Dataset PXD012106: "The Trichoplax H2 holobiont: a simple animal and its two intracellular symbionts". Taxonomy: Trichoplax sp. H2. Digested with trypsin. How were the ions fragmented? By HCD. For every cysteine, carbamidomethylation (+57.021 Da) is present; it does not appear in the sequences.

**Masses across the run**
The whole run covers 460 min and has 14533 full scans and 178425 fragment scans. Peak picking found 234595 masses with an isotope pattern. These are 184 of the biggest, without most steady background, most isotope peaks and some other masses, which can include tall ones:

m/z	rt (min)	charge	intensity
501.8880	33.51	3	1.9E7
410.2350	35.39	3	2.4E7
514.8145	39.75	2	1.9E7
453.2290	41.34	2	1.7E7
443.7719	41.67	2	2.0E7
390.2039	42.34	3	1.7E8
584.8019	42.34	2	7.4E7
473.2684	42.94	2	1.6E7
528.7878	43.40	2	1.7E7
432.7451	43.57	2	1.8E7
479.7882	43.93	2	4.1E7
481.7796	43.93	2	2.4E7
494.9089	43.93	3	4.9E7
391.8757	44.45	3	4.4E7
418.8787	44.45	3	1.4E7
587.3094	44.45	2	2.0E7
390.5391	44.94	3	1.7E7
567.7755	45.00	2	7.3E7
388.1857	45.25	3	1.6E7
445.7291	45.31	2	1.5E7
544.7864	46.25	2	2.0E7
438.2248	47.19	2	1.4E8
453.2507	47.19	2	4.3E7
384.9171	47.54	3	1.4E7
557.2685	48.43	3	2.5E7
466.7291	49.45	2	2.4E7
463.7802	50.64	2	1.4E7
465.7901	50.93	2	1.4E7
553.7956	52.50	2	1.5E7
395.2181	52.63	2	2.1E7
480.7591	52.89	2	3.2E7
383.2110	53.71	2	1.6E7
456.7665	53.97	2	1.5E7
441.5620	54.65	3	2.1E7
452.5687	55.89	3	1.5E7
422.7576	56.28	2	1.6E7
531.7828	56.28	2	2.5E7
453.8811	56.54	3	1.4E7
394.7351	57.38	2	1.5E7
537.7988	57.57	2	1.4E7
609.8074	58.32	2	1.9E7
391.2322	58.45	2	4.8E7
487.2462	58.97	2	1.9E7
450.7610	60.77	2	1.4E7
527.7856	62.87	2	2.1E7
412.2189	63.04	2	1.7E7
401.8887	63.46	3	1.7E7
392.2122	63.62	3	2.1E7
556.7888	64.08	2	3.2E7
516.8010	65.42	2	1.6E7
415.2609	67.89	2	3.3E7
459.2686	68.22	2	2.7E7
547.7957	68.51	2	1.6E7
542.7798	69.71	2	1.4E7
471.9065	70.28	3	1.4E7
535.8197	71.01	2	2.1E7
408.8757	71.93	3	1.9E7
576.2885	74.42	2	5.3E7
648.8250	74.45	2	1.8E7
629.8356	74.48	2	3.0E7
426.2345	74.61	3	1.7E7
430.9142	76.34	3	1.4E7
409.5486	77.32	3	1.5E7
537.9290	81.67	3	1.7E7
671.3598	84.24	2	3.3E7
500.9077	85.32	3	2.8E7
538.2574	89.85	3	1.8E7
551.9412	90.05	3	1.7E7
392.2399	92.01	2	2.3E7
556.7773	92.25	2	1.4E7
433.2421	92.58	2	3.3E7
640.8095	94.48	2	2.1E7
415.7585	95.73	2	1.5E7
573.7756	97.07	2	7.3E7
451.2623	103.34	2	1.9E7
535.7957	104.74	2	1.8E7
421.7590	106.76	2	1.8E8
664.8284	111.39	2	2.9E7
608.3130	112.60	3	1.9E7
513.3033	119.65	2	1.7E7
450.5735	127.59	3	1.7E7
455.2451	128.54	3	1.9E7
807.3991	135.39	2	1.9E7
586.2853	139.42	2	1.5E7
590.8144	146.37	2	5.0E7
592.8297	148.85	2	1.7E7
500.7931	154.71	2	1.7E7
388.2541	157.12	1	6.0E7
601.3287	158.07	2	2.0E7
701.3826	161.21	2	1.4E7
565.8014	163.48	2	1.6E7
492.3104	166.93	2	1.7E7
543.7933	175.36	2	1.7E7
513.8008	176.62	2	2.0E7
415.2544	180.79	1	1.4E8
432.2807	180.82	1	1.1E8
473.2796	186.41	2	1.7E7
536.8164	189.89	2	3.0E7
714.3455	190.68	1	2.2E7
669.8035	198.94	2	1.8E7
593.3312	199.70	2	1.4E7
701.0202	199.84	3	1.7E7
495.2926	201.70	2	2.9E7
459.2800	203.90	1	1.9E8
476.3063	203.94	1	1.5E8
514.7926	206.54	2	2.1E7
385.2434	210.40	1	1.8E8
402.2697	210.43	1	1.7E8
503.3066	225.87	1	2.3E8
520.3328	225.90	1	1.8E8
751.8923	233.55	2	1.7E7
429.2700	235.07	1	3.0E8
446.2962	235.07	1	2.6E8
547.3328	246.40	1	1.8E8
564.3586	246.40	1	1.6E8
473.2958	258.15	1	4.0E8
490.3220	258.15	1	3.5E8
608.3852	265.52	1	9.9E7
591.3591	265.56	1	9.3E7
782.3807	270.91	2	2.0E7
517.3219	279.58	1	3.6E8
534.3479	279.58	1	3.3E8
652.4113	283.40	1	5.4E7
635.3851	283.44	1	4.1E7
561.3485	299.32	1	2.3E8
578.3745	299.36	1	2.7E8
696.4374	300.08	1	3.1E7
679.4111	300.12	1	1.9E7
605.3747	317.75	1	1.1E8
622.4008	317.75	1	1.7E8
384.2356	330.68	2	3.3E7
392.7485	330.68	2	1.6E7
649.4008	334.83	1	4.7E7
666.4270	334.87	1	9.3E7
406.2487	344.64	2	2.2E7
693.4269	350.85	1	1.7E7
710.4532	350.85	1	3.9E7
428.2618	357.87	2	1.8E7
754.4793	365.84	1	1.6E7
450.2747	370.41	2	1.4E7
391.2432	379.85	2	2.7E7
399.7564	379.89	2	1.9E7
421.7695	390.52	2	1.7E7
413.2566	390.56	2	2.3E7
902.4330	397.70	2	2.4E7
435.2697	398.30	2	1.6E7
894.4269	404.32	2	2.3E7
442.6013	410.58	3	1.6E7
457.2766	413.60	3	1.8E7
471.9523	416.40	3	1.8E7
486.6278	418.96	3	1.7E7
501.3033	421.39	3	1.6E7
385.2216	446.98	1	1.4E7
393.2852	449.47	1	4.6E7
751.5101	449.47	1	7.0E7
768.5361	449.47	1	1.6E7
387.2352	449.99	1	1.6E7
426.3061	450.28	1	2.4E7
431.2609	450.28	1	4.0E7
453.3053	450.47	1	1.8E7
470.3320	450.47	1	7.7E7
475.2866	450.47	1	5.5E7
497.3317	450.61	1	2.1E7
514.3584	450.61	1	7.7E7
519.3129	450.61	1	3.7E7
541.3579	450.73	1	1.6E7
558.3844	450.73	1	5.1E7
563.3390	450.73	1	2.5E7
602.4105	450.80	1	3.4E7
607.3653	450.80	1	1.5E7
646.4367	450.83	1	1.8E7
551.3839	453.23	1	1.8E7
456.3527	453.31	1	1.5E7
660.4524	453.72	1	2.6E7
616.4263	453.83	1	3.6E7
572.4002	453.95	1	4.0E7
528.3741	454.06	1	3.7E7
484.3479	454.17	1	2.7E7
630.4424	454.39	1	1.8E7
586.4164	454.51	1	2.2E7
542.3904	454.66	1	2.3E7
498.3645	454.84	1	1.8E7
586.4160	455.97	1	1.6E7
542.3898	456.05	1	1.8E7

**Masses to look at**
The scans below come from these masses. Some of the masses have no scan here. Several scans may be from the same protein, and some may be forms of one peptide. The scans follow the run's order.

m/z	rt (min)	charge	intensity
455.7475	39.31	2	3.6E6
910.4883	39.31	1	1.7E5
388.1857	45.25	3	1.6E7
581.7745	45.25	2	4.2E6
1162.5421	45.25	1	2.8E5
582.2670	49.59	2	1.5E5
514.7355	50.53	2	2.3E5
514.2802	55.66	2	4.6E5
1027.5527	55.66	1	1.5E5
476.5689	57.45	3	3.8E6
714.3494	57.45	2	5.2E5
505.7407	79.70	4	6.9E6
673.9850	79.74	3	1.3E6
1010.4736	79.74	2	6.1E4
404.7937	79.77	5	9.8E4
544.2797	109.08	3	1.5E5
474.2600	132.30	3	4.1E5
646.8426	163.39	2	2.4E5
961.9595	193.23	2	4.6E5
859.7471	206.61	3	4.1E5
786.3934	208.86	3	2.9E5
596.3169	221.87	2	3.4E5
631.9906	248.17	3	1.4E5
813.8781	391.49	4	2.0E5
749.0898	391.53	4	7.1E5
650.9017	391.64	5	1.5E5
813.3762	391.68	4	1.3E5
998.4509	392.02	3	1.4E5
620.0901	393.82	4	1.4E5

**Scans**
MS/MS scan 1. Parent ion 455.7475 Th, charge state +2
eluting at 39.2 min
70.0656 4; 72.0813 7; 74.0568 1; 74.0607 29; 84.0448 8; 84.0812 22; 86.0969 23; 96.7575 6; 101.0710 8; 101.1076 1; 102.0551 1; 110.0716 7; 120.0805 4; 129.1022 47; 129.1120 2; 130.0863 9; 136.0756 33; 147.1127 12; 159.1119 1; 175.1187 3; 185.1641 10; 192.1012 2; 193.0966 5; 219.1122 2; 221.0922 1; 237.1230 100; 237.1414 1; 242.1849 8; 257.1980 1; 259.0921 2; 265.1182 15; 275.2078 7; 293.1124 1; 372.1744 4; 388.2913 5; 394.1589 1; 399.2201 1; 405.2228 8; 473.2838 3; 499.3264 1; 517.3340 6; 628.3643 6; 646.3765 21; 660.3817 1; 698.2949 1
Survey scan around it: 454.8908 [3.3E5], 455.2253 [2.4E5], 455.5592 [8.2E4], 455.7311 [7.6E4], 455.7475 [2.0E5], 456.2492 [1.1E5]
Peak labels: 147.1127 y1; 275.2078 y2; 388.2913 y3; 517.3340 y4; 646.3765 y5; 405.2228 y6++; 265.1182 b2; 394.1589 b3; 129.1022 y1-H2O; 130.0863 y1-NH3; 257.1980 y2-H2O; 499.3264 y4-H2O; 628.3643 y5-H2O; 74.0607 a1; 237.1230 a2; 242.1849 internal LK; 259.0921 internal EE; 293.1124 internal YE; 372.1744 internal EEL; 84.0448 Imm-E-H2O; 84.0812 Imm-K-NH3; 86.0969 Imm-L/I; 101.1076 Imm-K; 102.0551 Imm-E; 136.0756 Imm-Y
Putative peptide: TYEELKK
Reliability: 0.99
Protein: HP domain-containing protein (TRIADDRAFT_54421, B3RRZ6, Trichoplax adhaerens)

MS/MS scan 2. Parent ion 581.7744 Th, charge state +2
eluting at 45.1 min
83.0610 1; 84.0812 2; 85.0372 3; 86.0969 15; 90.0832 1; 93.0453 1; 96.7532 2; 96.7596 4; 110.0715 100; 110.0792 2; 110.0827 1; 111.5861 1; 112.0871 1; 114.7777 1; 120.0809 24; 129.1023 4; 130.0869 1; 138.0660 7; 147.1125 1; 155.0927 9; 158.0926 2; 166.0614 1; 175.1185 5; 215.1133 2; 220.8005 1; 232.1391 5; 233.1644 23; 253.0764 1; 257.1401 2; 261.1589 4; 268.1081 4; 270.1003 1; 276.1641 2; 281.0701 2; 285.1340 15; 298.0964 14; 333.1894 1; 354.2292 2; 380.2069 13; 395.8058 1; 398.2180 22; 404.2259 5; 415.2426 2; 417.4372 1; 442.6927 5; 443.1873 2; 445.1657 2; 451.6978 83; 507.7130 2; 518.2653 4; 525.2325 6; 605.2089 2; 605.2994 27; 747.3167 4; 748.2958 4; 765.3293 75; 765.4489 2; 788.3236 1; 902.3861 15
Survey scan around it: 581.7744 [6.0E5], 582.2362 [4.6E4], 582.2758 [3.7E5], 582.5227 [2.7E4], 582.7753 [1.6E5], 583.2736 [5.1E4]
Peak labels: 175.1185 y1; 232.1391 y2; 333.1894 y3; 404.2259 y4; 518.2653 y5; 605.2994 y6; 765.3293 y7; 902.3861 y8; 451.6978 y8++; 525.2325 y9++; 261.1589 b2; 398.2180 b3; 158.0926 y1-NH3; 215.1133 y2-NH3; 747.3167 y7-H2O; 748.2958 y7-NH3; 442.6927 y8-H2O++; 443.1873 y8-NH3++; 380.2069 b3-H2O; 233.1644 a2; 257.1401 internal FH-CO; 270.1003 internal HC-CO; 285.1340 internal FH; 298.0964 internal HC; 445.1657 internal FHC; 86.0969 Imm-L/I; 110.0715 Imm-H; 112.0871 Imm-R-NH3; 120.0809 Imm-F
Putative peptide: LFHCSNATGR
Reliability: 0.99
Protein: HP domain-containing protein (TRIADDRAFT_54421, B3RRZ6, Trichoplax adhaerens)

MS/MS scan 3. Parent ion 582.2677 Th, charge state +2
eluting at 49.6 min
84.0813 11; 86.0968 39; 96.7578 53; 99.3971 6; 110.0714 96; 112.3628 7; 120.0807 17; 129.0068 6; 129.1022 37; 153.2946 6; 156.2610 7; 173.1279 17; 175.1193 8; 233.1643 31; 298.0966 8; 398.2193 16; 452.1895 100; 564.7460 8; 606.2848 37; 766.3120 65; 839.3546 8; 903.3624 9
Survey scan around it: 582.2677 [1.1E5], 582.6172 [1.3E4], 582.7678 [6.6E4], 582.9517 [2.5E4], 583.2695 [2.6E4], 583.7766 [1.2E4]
Against scan 2, this peptide measures about 0.99 Da heavier. The peaks in common include scan 2's b3 and y1. Moved by the same mass, divided by the ion's charge: that scan's y6 to 606.2848, y7 to 766.3120, y8 to 903.3624, y8++ to 452.1895.
Peak labels: 175.1193 y1; 606.2848 y6; 766.3120 y7; 903.3624 y8; 452.1895 y8++; 398.2193 b3; 233.1643 a2; 298.0966 internal HC; 86.0968 Imm-L/I; 110.0714 Imm-H; 120.0807 Imm-F
Putative peptide: LFHCSN[+0.9840]ATGR
Reliability: 0.65
Protein: HP domain-containing protein (TRIADDRAFT_54421, B3RRZ6, Trichoplax adhaerens), if the peptide is right

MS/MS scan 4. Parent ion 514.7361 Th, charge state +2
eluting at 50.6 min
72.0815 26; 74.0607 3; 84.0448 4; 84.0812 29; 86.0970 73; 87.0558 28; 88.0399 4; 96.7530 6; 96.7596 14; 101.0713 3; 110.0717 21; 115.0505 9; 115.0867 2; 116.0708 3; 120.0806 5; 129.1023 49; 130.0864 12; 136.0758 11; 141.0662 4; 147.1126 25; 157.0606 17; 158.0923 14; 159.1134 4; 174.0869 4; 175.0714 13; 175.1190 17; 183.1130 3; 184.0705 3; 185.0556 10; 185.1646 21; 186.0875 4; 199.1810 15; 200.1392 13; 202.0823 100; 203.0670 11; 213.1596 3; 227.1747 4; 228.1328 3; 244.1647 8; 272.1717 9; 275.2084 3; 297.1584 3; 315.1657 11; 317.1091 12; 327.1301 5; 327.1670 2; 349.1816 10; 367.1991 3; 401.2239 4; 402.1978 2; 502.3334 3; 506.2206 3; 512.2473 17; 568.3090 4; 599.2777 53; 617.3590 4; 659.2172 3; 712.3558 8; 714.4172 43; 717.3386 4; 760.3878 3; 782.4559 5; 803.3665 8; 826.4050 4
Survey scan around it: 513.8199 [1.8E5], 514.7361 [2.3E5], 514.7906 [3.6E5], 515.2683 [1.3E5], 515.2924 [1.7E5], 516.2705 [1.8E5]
Peak labels: 175.1190 y1; 349.1816 y3; 512.2473 y4; 599.2777 y5; 712.3558 y6; 826.4050 y7; 203.0670 b2; 317.1091 b3; 158.0923 y1-NH3; 185.0556 b2-H2O; 175.0714 a2; 506.2206 p-NH3++; 86.0970 Imm-L/I; 87.0558 Imm-N; 88.0399 Imm-D; 136.0758 Imm-Y
Putative peptide: SDNLSYSSR
Reliability: 0.99
Protein: Uncharacterized protein (TRIADDRAFT_31258, B3S8V4, Trichoplax adhaerens)
Likely also present: SNLPDNLKK (2+), giving 147.1126 y1; 202.0823 b2; 275.2084 y2; 315.1657 b3; 502.3334 y4; 617.3590 y5; 714.4172 y6

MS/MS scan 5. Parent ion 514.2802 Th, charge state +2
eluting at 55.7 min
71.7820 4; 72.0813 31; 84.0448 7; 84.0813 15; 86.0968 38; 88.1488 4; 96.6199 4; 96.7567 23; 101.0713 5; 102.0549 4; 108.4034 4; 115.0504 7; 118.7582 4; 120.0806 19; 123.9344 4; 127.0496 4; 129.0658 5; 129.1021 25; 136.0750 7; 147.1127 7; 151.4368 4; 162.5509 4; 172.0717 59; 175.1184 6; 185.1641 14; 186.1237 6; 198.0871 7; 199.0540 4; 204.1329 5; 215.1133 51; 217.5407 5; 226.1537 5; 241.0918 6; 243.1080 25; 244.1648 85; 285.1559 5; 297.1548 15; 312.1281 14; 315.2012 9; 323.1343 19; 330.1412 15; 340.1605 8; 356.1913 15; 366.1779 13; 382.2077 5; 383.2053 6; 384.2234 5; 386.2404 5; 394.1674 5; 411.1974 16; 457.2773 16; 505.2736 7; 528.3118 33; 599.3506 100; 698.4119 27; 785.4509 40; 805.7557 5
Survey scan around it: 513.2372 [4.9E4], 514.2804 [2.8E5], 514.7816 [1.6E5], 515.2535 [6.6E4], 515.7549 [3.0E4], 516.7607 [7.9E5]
Peak labels: 147.1127 y1; 244.1648 y2; 315.2012 y3; 386.2404 y4; 457.2773 y5; 528.3118 y6; 599.3506 y7; 698.4119 y8; 785.4509 y9; 115.0504 b2; 172.0717 b3; 243.1080 b4; 330.1412 b5; 129.1021 y1-H2O; 226.1537 y2-H2O; 384.2234 y9-H2O++; 312.1281 b5-H2O; 411.1974 b6-H2O; 215.1133 a4; 505.2736 p-H2O++; 101.0713 internal GA-CO; 129.0658 internal GA; 285.1559 internal AAAA; 72.0813 Imm-V; 84.0813 Imm-K-NH3
Putative peptide: GGGASVAAAAAPK
Reliability: 0.99
Protein: Macro domain-containing protein (TRIADDRAFT_50221, B3RVS6, Trichoplax adhaerens)

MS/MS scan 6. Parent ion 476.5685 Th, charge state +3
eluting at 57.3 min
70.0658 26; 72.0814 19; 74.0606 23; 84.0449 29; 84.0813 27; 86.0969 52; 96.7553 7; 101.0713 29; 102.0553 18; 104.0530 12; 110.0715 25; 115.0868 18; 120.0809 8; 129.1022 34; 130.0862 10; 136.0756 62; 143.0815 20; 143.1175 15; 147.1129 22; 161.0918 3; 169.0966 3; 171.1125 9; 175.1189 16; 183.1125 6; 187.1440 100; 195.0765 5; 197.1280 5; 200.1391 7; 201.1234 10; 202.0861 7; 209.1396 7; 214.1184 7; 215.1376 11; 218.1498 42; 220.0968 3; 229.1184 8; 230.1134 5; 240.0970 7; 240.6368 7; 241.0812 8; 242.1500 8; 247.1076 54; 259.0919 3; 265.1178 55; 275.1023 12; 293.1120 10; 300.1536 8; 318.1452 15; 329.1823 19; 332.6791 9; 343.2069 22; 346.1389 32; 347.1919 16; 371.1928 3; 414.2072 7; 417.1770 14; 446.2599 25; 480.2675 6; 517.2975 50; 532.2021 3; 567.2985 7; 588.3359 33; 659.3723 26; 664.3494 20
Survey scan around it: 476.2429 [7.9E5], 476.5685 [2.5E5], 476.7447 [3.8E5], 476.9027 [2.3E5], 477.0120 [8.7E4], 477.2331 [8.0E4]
Peak labels: 175.1189 y1; 343.2069 y3; 480.2675 y4; 240.6368 y4++; 567.2985 y5; 664.3494 y6; 332.6791 y6++; 414.2072 y7++; 215.1376 b2; 197.1280 b2-H2O; 74.0606 a1; 187.1440 a2; 371.1928 internal LQE; 70.0658 Imm-P; 84.0449 Imm-E-H2O; 86.0969 Imm-L/I; 101.0713 Imm-Q; 102.0553 Imm-E; 110.0715 Imm-H; 136.0756 Imm-Y
Putative peptide: TLQEEYPSHPAR
Reliability: 0.99
Protein: HP domain-containing protein (TRIADDRAFT_54421, B3RRZ6, Trichoplax adhaerens)
Likely also present: EYAAAVEAK (2+), giving 147.1129 y1; 218.1498 y2; 293.1120 b2; 347.1919 y3; 446.2599 y4; 517.2975 y5; 588.3359 y6; 659.3723 y7

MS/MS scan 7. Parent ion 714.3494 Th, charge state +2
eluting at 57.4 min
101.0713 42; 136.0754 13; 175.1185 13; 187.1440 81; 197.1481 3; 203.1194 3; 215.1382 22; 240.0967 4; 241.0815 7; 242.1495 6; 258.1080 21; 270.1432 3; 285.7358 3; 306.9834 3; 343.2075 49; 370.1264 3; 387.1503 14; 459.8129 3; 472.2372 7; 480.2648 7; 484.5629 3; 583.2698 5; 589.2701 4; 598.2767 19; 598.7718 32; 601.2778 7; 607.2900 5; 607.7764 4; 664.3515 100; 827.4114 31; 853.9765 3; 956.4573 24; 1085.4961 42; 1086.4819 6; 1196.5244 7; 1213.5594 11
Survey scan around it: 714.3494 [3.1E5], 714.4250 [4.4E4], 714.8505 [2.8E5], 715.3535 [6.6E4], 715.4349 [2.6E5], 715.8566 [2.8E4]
The same neutral mass as scan 6, at another charge and at about the same time. The peaks in common include scan 6's b2, y1, y3, y4 and y6.
Peak labels: 175.1185 y1; 343.2075 y3; 480.2648 y4; 664.3515 y6; 827.4114 y7; 956.4573 y8; 1213.5594 y10; 607.2900 y10++; 215.1382 b2; 472.2372 b4; 601.2778 b5; 1085.4961 b9; 1196.5244 y10-NH3; 598.2767 y10-H2O++; 598.7718 y10-NH3++; 583.2698 b5-H2O; 187.1440 a2; 240.0967 internal QE-H2O; 242.1495 internal LQ; 258.1080 internal QE; 387.1503 internal QEE; 101.0713 Imm-Q; 136.0754 Imm-Y
Putative peptide: TLQEEYPSHPAR
Reliability: 0.99
Protein: HP domain-containing protein (TRIADDRAFT_54421, B3RRZ6, Trichoplax adhaerens)

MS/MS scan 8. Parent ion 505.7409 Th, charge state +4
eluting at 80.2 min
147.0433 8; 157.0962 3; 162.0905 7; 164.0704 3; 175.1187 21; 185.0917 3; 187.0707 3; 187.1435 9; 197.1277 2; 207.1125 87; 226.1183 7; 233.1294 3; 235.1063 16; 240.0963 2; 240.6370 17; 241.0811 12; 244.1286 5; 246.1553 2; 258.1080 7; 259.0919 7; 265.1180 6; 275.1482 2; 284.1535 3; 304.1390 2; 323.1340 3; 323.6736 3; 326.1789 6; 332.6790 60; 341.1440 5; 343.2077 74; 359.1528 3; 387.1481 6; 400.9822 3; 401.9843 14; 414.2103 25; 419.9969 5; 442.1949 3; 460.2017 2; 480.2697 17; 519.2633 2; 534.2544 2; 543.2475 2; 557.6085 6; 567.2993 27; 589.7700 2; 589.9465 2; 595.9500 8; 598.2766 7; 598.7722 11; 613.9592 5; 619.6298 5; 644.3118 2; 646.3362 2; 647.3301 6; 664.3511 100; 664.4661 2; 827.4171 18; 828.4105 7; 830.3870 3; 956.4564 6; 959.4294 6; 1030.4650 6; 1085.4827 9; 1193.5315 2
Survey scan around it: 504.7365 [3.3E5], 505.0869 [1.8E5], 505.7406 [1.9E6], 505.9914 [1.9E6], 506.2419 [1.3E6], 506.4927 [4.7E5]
Compared with scan 7, this peptide measures about 592.25 Da heavier. Shared peaks include scan 7's y1, y3, y4, y6, y7 and y8. Moved by the same mass: scan 7's b5 to 1193.5315 (b10 here).
Peak labels: 175.1187 y1; 246.1553 y2; 343.2077 y3; 480.2697 y4; 240.6370 y4++; 567.2993 y5; 284.1535 y5++; 664.3511 y6; 332.6790 y6++; 827.4171 y7; 414.2103 y7++; 956.4564 y8; 543.2475 y9++; 519.2633 y13+++; 557.6085 y14+++; 595.9500 y15+++; 619.6298 y16+++; 235.1063 b2; 1193.5315 b10; 326.1789 y3-NH3; 275.1482 y5-H2O++; 646.3362 y6-H2O; 647.3301 y6-NH3; 323.6736 y6-H2O++; 598.2766 y10-H2O++; 598.7722 y10-NH3++; 207.1125 a2; 157.0962 internal PS-CO; 185.0917 internal PS; 187.0707 internal AD; 240.0963 internal QE-H2O; 241.0811 internal EE-H2O; 244.1286 internal DK; 258.1080 internal QE; 259.0919 internal EE; 359.1528 internal DDK; 387.1481 internal QEE; 460.2017 internal DDKT
Putative peptide: YADDKTLQEEYPSHPAR
Reliability: 0.99
Protein: HP domain-containing protein (TRIADDRAFT_54421, B3RRZ6, Trichoplax adhaerens)

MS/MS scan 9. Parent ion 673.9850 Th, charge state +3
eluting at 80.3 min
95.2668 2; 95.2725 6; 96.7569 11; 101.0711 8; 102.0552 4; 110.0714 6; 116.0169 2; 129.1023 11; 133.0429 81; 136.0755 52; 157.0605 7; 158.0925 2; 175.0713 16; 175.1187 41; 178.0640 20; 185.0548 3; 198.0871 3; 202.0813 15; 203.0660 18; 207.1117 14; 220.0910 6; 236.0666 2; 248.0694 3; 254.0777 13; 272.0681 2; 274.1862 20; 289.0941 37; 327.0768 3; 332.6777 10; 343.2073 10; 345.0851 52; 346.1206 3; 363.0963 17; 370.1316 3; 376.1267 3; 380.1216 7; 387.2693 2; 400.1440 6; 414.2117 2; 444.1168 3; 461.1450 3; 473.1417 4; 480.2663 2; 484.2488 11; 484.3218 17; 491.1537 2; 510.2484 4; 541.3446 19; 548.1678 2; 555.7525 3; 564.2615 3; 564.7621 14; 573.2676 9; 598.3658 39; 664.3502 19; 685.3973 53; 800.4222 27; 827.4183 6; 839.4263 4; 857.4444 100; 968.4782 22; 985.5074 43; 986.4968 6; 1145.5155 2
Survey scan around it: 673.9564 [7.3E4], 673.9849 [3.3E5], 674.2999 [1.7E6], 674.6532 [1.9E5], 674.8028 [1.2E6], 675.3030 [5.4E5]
Same neutral mass as scan 8, in a different charge state and at about the same time. The peaks in common include scan 8's y1, y3, y4, y6, y6++, y7 and y7++.
Peak labels: 175.1187 y1; 343.2073 y3; 480.2663 y4; 664.3502 y6; 332.6777 y6++; 827.4183 y7; 414.2117 y7++; 158.0925 y1-NH3; 207.1117 a2; 101.0711 Imm-Q; 102.0552 Imm-E; 110.0714 Imm-H; 136.0755 Imm-Y
Putative peptide: YADDKTLQEEYPSHPAR
Reliability: 0.90
Protein: HP domain-containing protein (TRIADDRAFT_54421, B3RRZ6, Trichoplax adhaerens)
Likely also present: DSCQGDSGGPLVR (2+), giving 203.0660 b2; 274.1862 y2; 363.0963 b3; 387.2693 y3; 484.3218 y4; 491.1537 b4; 541.3446 y5; 598.3658 y6; 685.3973 y7; 800.4222 y8; 857.4444 y9; 985.5074 y10

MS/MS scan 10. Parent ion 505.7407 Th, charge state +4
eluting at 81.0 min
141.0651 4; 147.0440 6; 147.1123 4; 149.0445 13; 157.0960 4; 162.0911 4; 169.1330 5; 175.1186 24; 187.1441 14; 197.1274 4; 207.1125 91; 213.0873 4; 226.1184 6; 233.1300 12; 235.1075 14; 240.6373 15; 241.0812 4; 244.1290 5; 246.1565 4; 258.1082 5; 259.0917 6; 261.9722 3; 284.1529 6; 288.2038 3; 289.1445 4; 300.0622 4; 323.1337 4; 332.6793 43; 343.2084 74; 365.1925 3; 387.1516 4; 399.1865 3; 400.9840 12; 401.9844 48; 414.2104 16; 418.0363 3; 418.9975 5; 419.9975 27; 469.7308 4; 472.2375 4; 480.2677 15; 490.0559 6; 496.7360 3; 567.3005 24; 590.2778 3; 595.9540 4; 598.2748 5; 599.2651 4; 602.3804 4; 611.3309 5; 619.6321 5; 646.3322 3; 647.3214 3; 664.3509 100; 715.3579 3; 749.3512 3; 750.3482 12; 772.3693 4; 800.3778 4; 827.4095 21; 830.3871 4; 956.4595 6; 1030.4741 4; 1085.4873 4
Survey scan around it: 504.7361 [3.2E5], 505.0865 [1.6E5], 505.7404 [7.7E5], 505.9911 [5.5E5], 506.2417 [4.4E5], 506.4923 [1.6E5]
The same neutral mass as scan 9, at another charge. Shared peaks include scan 9's y1, y3, y4, y6, y6++, y7 and y7++.
Peak labels: 175.1186 y1; 246.1565 y2; 343.2084 y3; 480.2677 y4; 240.6373 y4++; 567.3005 y5; 284.1529 y5++; 664.3509 y6; 332.6793 y6++; 827.4095 y7; 414.2104 y7++; 956.4595 y8; 595.9540 y15+++; 619.6321 y16+++; 235.1075 b2; 647.3214 y6-NH3; 469.7308 y8-H2O++; 598.2748 y10-H2O++; 207.1125 a2; 241.0812 internal EE-H2O; 244.1290 internal DK; 258.1082 internal QE; 259.0917 internal EE; 387.1516 internal QEE; 472.2375 internal TLQE
Putative peptide: YADDKTLQEEYPSHPAR
Reliability: 0.99
Protein: HP domain-containing protein (TRIADDRAFT_54421, B3RRZ6, Trichoplax adhaerens)

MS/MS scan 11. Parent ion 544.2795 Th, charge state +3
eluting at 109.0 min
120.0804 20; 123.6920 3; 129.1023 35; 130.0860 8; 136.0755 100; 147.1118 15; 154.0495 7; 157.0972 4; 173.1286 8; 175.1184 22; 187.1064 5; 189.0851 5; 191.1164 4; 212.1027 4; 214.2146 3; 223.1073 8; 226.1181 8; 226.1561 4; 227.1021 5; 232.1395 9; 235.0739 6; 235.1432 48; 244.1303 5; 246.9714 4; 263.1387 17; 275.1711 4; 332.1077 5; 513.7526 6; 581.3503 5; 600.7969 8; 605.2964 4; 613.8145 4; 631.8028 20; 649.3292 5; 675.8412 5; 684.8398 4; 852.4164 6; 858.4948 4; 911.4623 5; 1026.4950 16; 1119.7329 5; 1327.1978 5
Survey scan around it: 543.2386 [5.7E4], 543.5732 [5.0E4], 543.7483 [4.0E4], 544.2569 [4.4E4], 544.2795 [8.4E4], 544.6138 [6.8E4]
Peak labels: none made
Putative peptide: not identified

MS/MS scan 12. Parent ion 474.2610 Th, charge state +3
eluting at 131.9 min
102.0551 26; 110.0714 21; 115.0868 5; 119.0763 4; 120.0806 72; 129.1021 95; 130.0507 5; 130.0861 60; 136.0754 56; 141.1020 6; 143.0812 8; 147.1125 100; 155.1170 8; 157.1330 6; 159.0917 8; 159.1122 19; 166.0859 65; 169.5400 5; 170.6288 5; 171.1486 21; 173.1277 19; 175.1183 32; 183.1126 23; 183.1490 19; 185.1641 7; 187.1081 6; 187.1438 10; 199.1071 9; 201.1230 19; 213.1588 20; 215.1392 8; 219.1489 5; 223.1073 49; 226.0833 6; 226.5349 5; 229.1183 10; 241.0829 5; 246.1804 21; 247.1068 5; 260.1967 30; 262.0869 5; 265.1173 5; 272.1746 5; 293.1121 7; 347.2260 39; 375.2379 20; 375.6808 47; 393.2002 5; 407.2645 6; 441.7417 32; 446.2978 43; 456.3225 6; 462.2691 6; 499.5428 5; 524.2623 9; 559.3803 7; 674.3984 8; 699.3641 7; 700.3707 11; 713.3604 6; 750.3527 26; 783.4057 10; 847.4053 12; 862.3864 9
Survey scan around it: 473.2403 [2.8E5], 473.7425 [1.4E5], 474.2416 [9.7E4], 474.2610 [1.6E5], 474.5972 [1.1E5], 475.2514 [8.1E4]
Peak labels: 147.1125 y1; 246.1804 y2; 347.2260 y3; 446.2978 y4; 559.3803 y5; 674.3984 y6; 375.2379 b3; 862.3864 b7; 129.1021 y1-H2O; 130.0861 y1-NH3; 215.1392 y4-NH3++; 102.0551 Imm-E; 120.0806 Imm-F
Putative peptide: KFVEENDLVTVK
Reliability: 0.99
Protein: glucose-6-phosphate 1-epimerase (TRIADDRAFT_54524, B3RSA1, Trichoplax adhaerens)

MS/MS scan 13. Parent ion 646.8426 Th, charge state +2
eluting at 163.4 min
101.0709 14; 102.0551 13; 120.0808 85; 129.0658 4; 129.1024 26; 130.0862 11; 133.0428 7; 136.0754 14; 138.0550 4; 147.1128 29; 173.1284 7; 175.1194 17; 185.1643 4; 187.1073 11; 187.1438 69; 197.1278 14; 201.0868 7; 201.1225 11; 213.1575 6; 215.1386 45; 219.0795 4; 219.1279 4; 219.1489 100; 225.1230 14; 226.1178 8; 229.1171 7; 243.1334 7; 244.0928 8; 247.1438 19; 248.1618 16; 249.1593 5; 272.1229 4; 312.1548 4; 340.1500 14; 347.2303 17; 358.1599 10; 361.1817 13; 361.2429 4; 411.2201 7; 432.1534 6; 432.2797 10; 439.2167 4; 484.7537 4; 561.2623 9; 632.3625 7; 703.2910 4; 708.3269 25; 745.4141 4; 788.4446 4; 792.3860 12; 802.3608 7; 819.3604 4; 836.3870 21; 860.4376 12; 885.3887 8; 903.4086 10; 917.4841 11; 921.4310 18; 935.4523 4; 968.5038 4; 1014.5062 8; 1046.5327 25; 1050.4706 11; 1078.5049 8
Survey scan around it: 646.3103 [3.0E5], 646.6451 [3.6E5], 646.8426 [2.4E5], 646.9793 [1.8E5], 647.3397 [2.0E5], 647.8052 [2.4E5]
Against scan 12, the neutral mass is about 128.09 Da lighter. Shared peaks include that scan's y1 and y3. Shifted by that mass: scan 12's b3 to 247.1438 (b2 here).
Peak labels: 147.1128 y1; 347.2303 y3; 788.4446 y7; 917.4841 y8; 1046.5327 y9; 247.1438 b2; 129.1024 y1-H2O; 130.0862 y1-NH3; 219.1489 a2; 340.1500 internal VEE-H2O; 358.1599 internal VEE; 102.0551 Imm-E; 120.0808 Imm-F
Putative peptide: FVEENDLVTVK
Reliability: 0.98
Protein: glucose-6-phosphate 1-epimerase (TRIADDRAFT_54524, B3RSA1, Trichoplax adhaerens)

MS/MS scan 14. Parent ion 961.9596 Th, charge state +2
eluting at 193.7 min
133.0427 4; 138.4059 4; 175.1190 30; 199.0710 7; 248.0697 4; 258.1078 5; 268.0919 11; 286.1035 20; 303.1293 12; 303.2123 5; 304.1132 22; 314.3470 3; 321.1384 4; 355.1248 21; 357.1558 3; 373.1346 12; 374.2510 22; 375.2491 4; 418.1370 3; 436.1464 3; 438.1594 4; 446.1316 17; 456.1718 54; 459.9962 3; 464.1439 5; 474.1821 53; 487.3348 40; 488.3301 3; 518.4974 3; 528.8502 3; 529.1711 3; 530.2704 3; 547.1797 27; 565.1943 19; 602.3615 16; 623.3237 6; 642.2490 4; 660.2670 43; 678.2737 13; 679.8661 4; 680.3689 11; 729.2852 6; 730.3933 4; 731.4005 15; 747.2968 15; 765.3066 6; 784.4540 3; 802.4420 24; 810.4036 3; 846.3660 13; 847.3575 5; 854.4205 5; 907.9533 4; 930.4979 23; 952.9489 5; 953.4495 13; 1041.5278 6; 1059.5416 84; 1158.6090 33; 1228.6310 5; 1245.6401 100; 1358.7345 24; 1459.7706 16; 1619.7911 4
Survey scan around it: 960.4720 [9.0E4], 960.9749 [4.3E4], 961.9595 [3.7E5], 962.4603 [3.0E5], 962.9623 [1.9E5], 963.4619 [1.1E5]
Peak labels: none made
Putative peptide: unknown

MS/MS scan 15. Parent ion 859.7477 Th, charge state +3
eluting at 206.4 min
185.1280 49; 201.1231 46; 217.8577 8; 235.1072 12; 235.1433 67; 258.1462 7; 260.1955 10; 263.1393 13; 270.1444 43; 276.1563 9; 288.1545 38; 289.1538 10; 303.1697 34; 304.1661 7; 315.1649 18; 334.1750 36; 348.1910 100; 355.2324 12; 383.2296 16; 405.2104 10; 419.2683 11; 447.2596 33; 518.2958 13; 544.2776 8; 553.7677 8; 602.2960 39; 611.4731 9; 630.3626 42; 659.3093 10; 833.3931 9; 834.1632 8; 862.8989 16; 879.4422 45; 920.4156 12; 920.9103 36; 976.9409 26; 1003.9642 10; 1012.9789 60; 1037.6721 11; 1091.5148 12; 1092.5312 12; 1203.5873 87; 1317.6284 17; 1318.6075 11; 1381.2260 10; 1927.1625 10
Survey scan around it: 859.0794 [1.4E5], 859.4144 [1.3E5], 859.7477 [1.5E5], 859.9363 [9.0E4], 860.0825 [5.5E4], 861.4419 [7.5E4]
Peak labels: none made
Putative peptide: no reliable match

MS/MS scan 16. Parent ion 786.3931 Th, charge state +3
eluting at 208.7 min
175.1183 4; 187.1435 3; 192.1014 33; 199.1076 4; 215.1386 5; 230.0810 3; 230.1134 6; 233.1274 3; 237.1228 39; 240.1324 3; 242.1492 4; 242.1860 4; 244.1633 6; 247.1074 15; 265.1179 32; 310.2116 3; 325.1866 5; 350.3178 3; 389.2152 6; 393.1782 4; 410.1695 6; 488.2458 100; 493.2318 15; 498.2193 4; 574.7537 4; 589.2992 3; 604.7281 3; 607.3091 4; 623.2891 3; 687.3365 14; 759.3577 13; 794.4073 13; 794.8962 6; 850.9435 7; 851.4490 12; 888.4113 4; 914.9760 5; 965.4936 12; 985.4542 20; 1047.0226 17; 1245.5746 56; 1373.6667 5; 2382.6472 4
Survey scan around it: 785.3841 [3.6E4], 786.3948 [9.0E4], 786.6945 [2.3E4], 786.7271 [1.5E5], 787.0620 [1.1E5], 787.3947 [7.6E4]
Peak labels: 175.1183 y1; 488.2458 y4; 759.3577 y7; 888.4113 y8; 985.4542 y9; 493.2318 y9++; 1245.5746 y11; 623.2891 y11++; 1373.6667 y12; 687.3365 y12++; 794.4073 y14++; 850.9435 y15++; 914.9760 y16++; 965.4936 y17++; 1047.0226 y18++; 265.1179 b2; 247.1074 b2-H2O; 410.1695 b3-H2O; 237.1228 a2; 187.1435 internal LT-CO; 215.1386 internal LT; 230.1134 internal TQ; 242.1492 internal QL; 242.1860 internal IK; 389.2152 internal KPY; 393.1782 internal YTQ; 498.2193 internal PEGVD; 851.4490 y15++ isotope
Putative peptide: YTYTQLTIKPYPEGVDPSER
Reliability: 0.99
Protein: HP domain-containing protein (TRIADDRAFT_54421, B3RRZ6, Trichoplax adhaerens)

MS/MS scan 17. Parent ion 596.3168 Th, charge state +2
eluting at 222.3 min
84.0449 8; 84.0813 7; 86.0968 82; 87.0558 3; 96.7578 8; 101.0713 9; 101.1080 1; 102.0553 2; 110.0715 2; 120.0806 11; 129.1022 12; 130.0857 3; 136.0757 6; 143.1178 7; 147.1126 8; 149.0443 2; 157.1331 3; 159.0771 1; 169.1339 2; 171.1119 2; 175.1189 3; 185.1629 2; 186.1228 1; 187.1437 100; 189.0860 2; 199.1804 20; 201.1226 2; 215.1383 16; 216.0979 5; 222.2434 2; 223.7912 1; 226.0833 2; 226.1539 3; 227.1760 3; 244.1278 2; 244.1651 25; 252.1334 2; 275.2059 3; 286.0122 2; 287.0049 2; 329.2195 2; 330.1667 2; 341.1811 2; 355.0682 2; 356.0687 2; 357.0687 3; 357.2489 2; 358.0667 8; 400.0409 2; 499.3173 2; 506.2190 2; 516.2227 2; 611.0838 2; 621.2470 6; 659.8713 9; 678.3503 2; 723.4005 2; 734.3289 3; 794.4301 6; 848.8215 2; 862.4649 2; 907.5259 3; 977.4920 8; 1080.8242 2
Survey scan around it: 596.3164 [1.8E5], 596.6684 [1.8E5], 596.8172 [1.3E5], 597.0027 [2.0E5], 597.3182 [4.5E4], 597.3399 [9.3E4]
Peak labels: 147.1126 y1; 244.1651 y2; 357.2489 y3; 862.4649 y8; 977.4920 y9; 215.1383 b2; 330.1667 b3; 129.1022 y1-H2O; 130.0857 y1-NH3; 226.1539 y2-H2O; 187.1437 a2; 244.1278 internal TAA; 84.0813 Imm-K-NH3; 86.0968 Imm-L/I; 101.1080 Imm-K; 120.0806 Imm-F
Putative peptide: TLDDFTAAIPK
Reliability: 0.99
Protein: Uncharacterized protein (TRIADDRAFT_31258, B3S8V4, Trichoplax adhaerens)

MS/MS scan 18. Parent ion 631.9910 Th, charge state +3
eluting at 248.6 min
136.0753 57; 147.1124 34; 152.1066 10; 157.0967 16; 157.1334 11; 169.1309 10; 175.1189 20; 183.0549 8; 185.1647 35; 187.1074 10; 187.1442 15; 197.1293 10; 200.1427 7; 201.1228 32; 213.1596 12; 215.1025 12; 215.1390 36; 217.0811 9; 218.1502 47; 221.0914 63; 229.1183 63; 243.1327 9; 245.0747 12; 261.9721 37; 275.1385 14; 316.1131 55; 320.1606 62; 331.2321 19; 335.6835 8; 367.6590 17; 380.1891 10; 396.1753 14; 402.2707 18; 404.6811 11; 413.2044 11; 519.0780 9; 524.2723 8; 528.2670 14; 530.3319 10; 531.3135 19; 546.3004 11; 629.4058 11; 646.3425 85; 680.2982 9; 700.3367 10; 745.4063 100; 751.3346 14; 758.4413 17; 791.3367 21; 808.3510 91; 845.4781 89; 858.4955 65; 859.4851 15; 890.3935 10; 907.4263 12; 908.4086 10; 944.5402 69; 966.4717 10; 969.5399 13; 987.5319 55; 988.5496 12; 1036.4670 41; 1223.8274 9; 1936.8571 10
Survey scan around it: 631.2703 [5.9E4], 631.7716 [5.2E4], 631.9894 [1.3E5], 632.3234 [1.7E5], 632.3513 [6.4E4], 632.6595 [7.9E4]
Peak labels: 147.1124 y1; 218.1502 y2; 331.2321 y3; 402.2707 y4; 531.3135 y5; 646.3425 y6; 745.4063 y7; 858.4955 y8; 987.5319 y9; 243.1327 b2; 380.1891 b3; 680.2982 b6; 751.3346 b7; 808.3510 b8; 404.6811 b8++; 907.4263 b9; 1036.4670 b10; 201.1228 y2-NH3; 367.6590 b7-NH3++; 791.3367 b8-NH3; 890.3935 b9-NH3; 215.1390 a2; 157.0967 internal GV; 185.1647 internal LV-CO; 187.1074 internal VD-CO; 213.1596 internal LV; 215.1025 internal VD; 217.0811 internal DE-CO; 229.1183 internal VE; 245.0747 internal DE; 316.1131 internal DEA
Putative peptide: ELHDANAGVELVDEALAK
Reliability: 0.99
Protein: HP domain-containing protein (TRIADDRAFT_54421, B3RRZ6, Trichoplax adhaerens)

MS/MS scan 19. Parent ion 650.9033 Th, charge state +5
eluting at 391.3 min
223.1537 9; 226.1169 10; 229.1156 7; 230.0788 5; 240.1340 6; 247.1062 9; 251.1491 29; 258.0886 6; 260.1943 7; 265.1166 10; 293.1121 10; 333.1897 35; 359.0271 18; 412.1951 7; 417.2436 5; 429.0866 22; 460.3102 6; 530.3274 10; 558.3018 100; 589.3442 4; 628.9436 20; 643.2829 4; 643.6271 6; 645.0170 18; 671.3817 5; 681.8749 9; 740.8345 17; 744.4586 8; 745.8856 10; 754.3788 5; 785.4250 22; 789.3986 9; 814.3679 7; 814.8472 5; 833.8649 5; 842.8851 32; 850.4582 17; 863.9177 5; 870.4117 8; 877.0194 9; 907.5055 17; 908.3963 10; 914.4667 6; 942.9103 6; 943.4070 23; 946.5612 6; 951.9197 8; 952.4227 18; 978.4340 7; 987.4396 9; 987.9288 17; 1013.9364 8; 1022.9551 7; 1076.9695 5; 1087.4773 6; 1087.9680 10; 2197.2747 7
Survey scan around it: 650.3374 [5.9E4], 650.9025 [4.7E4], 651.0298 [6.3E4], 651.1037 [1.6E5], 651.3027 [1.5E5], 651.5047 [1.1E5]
Peak labels: 333.1897 y2; 558.3018 y4; 671.3817 y5; 785.4250 y6; 914.4667 y7; 740.8345 b12++; 814.3679 b13++; 842.8851 b14++; 908.3963 b15++; 951.9197 b16++; 987.4396 b17++; 1022.9551 b18++; 1087.4773 b19++; 240.1340 b2-H2O; 833.8649 b14-H2O++; 942.9103 b16-H2O++; 943.4070 b16-NH3++; 978.4340 b17-H2O++; 1013.9364 b18-H2O++; 223.1537 internal HL-CO; 226.1169 internal PQ; 229.1156 internal EV; 251.1491 internal HL; 265.1166 internal EY-CO; 293.1121 internal EY; 412.1951 internal PQW
Putative peptide: EKHLSDEEFHEVFGMSAAEYENLPQWK
Reliability: 0.99
Protein: HP domain-containing protein (TRIADDRAFT_54421, B3RRZ6, Trichoplax adhaerens)

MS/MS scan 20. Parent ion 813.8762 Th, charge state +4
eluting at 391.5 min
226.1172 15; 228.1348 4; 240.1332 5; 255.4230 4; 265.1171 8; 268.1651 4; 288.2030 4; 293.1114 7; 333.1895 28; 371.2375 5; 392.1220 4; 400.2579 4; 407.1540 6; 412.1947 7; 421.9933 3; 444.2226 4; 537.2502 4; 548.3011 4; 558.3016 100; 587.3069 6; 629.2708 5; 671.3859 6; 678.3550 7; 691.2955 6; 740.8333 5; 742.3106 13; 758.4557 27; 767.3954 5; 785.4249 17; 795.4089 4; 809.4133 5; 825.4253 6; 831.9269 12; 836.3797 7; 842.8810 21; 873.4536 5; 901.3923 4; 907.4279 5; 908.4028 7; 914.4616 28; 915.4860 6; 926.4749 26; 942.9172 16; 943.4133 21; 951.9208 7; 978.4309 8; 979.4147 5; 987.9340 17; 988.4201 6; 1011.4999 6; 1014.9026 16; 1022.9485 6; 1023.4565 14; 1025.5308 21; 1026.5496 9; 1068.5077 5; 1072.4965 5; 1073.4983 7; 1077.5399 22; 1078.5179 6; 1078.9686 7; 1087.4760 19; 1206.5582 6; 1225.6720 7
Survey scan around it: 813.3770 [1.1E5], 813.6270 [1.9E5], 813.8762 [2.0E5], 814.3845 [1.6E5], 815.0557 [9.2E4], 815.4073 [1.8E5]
Peak labels: 333.1895 y2; 558.3016 y4; 671.3859 y5; 785.4249 y6; 914.4616 y7; 1077.5399 y8; 1206.5582 y9; 1068.5077 y18++; 691.2955 b11++; 740.8333 b12++; 842.8810 b14++; 908.4028 b15++; 951.9208 b16++; 1022.9485 b18++; 1087.4760 b19++; 444.2226 y3-NH3; 240.1332 b2-H2O; 942.9172 b16-H2O++; 943.4133 b16-NH3++; 978.4309 b17-H2O++; 1078.9686 b19-NH3++; 226.1172 internal PQ; 228.1348 internal NL; 265.1171 internal EY-CO; 293.1114 internal EY; 407.1540 internal YEN; 412.1947 internal PQW; 1023.4565 b18++ isotope
Putative peptide: EKHLSDEEFHEVFGMSAAEYENLPQWK as its M+2 isotope
Reliability: 0.99
Protein: HP domain-containing protein (TRIADDRAFT_54421, B3RRZ6, Trichoplax adhaerens)

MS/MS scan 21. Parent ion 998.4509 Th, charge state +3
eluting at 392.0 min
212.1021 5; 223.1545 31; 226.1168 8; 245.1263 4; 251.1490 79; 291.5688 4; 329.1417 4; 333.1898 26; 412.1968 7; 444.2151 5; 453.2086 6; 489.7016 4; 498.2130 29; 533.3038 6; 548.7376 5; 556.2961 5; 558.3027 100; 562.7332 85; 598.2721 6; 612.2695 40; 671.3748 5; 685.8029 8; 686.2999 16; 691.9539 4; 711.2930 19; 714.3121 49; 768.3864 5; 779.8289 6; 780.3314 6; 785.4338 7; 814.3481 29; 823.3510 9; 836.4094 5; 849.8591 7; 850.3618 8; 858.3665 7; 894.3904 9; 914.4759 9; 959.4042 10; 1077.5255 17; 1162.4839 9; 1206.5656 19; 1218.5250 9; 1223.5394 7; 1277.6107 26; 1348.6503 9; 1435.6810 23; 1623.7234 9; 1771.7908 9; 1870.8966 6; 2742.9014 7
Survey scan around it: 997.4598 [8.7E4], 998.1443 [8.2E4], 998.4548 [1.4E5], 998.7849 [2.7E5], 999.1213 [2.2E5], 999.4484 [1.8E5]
Compared with scan 19, this peptide measures about 257.15 Da lighter. Shared peaks include scan 19's y2, y4, y5, y6 and y7. Moved by the same mass, divided by the ion's charge: that scan's b12++ to 612.2695 (b10++ here), b13++ to 685.8029 (b11++ here), b14++ to 714.3121 (b12++ here), b15++ to 779.8289 (b13++ here), b16++ to 823.3510 (b14++ here).
Peak labels: 333.1898 y2; 558.3027 y4; 671.3748 y5; 785.4338 y6; 914.4759 y7; 1077.5255 y8; 1206.5656 y9; 1277.6107 y10; 1348.6503 y11; 1435.6810 y12; 1623.7234 y14; 251.1490 b2; 453.2086 b4; 711.2930 b6; 858.3665 b7; 498.2130 b8++; 562.7332 b9++; 1223.5394 b10; 612.2695 b10++; 685.8029 b11++; 714.3121 b12++; 779.8289 b13++; 823.3510 b14++; 894.3904 b16++; 1218.5250 b21++; 814.3481 b14-H2O++; 849.8591 b15-H2O++; 223.1545 a2; 226.1168 internal PQ; 412.1968 internal PQW; 780.3314 b13++ isotope; 850.3618 b15-H2O++ isotope
Putative peptide: HLSDEEFHEVFGMSAAEYENLPQWK
Reliability: 0.99
Protein: HP domain-containing protein (TRIADDRAFT_54421, B3RRZ6, Trichoplax adhaerens)

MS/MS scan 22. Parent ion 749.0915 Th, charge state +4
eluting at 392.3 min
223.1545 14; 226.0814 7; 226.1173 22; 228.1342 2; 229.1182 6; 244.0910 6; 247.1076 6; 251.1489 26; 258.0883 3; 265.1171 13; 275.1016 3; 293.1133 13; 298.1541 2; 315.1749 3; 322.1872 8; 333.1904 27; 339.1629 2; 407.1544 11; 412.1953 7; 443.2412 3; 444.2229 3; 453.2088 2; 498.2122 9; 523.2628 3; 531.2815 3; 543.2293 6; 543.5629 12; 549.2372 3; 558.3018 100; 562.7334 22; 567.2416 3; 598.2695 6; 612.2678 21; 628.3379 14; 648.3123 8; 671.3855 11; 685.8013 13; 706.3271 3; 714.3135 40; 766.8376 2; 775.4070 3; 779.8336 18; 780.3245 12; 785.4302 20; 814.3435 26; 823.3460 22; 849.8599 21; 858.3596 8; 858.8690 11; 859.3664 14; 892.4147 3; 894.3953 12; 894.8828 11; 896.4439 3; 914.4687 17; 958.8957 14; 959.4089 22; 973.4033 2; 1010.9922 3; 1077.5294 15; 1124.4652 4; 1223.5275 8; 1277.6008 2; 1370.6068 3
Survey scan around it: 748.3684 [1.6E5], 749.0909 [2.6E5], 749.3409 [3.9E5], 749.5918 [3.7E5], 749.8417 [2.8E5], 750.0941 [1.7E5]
The same neutral mass as scan 21, at another charge and at about the same time. Recurring here: that scan's b16++, y2, y4, y5, y6, y7, y8 and y10.
Peak labels: 333.1904 y2; 558.3018 y4; 671.3855 y5; 785.4302 y6; 914.4687 y7; 1077.5294 y8; 1277.6008 y10; 251.1489 b2; 453.2088 b4; 858.3596 b7; 498.2122 b8++; 1124.4652 b9; 562.7334 b9++; 1223.5275 b10; 612.2678 b10++; 1370.6068 b11; 685.8013 b11++; 714.3135 b12++; 779.8336 b13++; 823.3460 b14++; 549.2372 b14+++; 858.8690 b15++; 894.3953 b16++; 958.8957 b17++; 443.2412 y3-H2O; 444.2229 y3-NH3; 814.3435 b14-H2O++; 849.8599 b15-H2O++; 223.1545 a2; 226.0814 internal EN-H2O; 226.1173 internal PQ; 228.1342 internal NL; 229.1182 internal EV; 244.0910 internal EN; 265.1171 internal EY-CO; 275.1016 internal EY-H2O; 293.1133 internal EY; 407.1544 internal YEN; 412.1953 internal PQW; 859.3664 b15++ isotope
Putative peptide: HLSDEEFHEVFGMSAAEYENLPQWK
Reliability: 0.99
Protein: HP domain-containing protein (TRIADDRAFT_54421, B3RRZ6, Trichoplax adhaerens)

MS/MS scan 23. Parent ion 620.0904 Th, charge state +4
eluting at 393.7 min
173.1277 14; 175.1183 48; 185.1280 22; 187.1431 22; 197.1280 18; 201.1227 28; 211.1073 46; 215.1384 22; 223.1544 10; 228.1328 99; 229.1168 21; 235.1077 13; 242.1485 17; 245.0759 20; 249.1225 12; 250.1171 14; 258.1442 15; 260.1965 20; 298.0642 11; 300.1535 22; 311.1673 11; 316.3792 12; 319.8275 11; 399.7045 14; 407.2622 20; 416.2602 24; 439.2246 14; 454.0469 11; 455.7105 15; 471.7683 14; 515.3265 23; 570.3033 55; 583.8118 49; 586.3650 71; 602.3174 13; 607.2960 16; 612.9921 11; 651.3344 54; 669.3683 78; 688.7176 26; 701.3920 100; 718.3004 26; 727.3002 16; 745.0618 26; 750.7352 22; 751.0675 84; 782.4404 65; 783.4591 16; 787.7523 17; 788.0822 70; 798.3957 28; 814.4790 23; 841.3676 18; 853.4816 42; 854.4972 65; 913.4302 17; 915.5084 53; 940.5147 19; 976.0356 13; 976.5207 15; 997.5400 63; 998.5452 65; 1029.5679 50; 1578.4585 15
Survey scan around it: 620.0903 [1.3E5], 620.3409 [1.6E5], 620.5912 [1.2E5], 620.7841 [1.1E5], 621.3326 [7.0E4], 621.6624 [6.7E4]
Peak labels: 175.1183 y1; 416.2602 y3; 515.3265 y4; 586.3650 y5; 701.3920 y6; 814.4790 y7; 915.5084 y8; 1029.5679 y9; 583.8118 y10++; 976.0356 y17++; 688.7176 y18+++; 750.7352 y20+++; 228.1328 b2; 211.1073 b2-NH3; 300.1535 internal ADL
Putative peptide: VQADLDETKVVLHNTIDAVLQR
Reliability: 0.99
Protein: Uncharacterized protein (TRIADDRAFT_31258, B3S8V4, Trichoplax adhaerens)

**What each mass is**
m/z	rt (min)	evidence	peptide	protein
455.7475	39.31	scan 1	TYEELKK	HP domain-containing protein (B3RRZ6)
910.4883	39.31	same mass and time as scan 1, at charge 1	TYEELKK	HP domain-containing protein (B3RRZ6)
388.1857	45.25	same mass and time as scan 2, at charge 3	LFHCSNATGR	HP domain-containing protein (B3RRZ6)
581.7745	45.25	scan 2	LFHCSNATGR	HP domain-containing protein (B3RRZ6)
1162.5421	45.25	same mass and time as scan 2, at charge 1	LFHCSNATGR	HP domain-containing protein (B3RRZ6)
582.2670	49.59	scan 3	LFHCSN[+0.9840]ATGR (uncertain)	HP domain-containing protein (B3RRZ6), if the peptide is right
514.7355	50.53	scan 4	SDNLSYSSR	Uncharacterized protein (B3S8V4)
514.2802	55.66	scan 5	GGGASVAAAAAPK	Macro domain-containing protein (B3RVS6)
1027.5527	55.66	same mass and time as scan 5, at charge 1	GGGASVAAAAAPK	Macro domain-containing protein (B3RVS6)
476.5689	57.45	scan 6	TLQEEYPSHPAR	HP domain-containing protein (B3RRZ6)
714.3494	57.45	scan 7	TLQEEYPSHPAR	HP domain-containing protein (B3RRZ6)
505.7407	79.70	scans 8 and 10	YADDKTLQEEYPSHPAR	HP domain-containing protein (B3RRZ6)
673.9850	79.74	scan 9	YADDKTLQEEYPSHPAR	HP domain-containing protein (B3RRZ6)
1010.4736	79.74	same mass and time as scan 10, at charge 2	YADDKTLQEEYPSHPAR	HP domain-containing protein (B3RRZ6)
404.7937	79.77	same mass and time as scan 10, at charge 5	YADDKTLQEEYPSHPAR	HP domain-containing protein (B3RRZ6)
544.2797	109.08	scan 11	unlabelled	-
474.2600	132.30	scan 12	KFVEENDLVTVK	glucose-6-phosphate 1-epimerase (B3RSA1)
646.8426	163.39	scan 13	FVEENDLVTVK	glucose-6-phosphate 1-epimerase (B3RSA1)
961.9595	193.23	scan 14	unlabelled	-
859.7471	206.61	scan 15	unlabelled	-
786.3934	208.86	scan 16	YTYTQLTIKPYPEGVDPSER	HP domain-containing protein (B3RRZ6)
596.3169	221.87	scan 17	TLDDFTAAIPK	Uncharacterized protein (B3S8V4)
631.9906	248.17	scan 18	ELHDANAGVELVDEALAK	HP domain-containing protein (B3RRZ6)
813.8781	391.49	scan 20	EKHLSDEEFHEVFGMSAAEYENLPQWK as its M+2 isotope	HP domain-containing protein (B3RRZ6)
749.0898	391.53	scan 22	HLSDEEFHEVFGMSAAEYENLPQWK	HP domain-containing protein (B3RRZ6)
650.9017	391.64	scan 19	EKHLSDEEFHEVFGMSAAEYENLPQWK	HP domain-containing protein (B3RRZ6)
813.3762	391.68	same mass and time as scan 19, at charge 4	EKHLSDEEFHEVFGMSAAEYENLPQWK	HP domain-containing protein (B3RRZ6)
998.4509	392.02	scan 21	HLSDEEFHEVFGMSAAEYENLPQWK	HP domain-containing protein (B3RRZ6)
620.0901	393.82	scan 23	VQADLDETKVVLHNTIDAVLQR	Uncharacterized protein (B3S8V4)

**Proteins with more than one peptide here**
- Scans 1, 2, 6, 7, 8, 9, 10, 16, 18, 19, 20, 21 and 22: 8 peptides of HP domain-containing protein (TRIADDRAFT_54421, B3RRZ6, Trichoplax adhaerens). These scans cover residues 627-653, 748-772 and 777-823 of its 834 residues. Scan 3 may belong here too.
- Scans 4, 17 and 23: 3 peptides of Uncharacterized protein (TRIADDRAFT_31258, B3S8V4, Trichoplax adhaerens). These scans cover residues 96-106, 138-159 and 170-178 of its 194 residues.
- Scans 12 and 13: 2 peptides of glucose-6-phosphate 1-epimerase (TRIADDRAFT_54524, B3RSA1, Trichoplax adhaerens). These scans cover residues 178-189 of its 277 residues.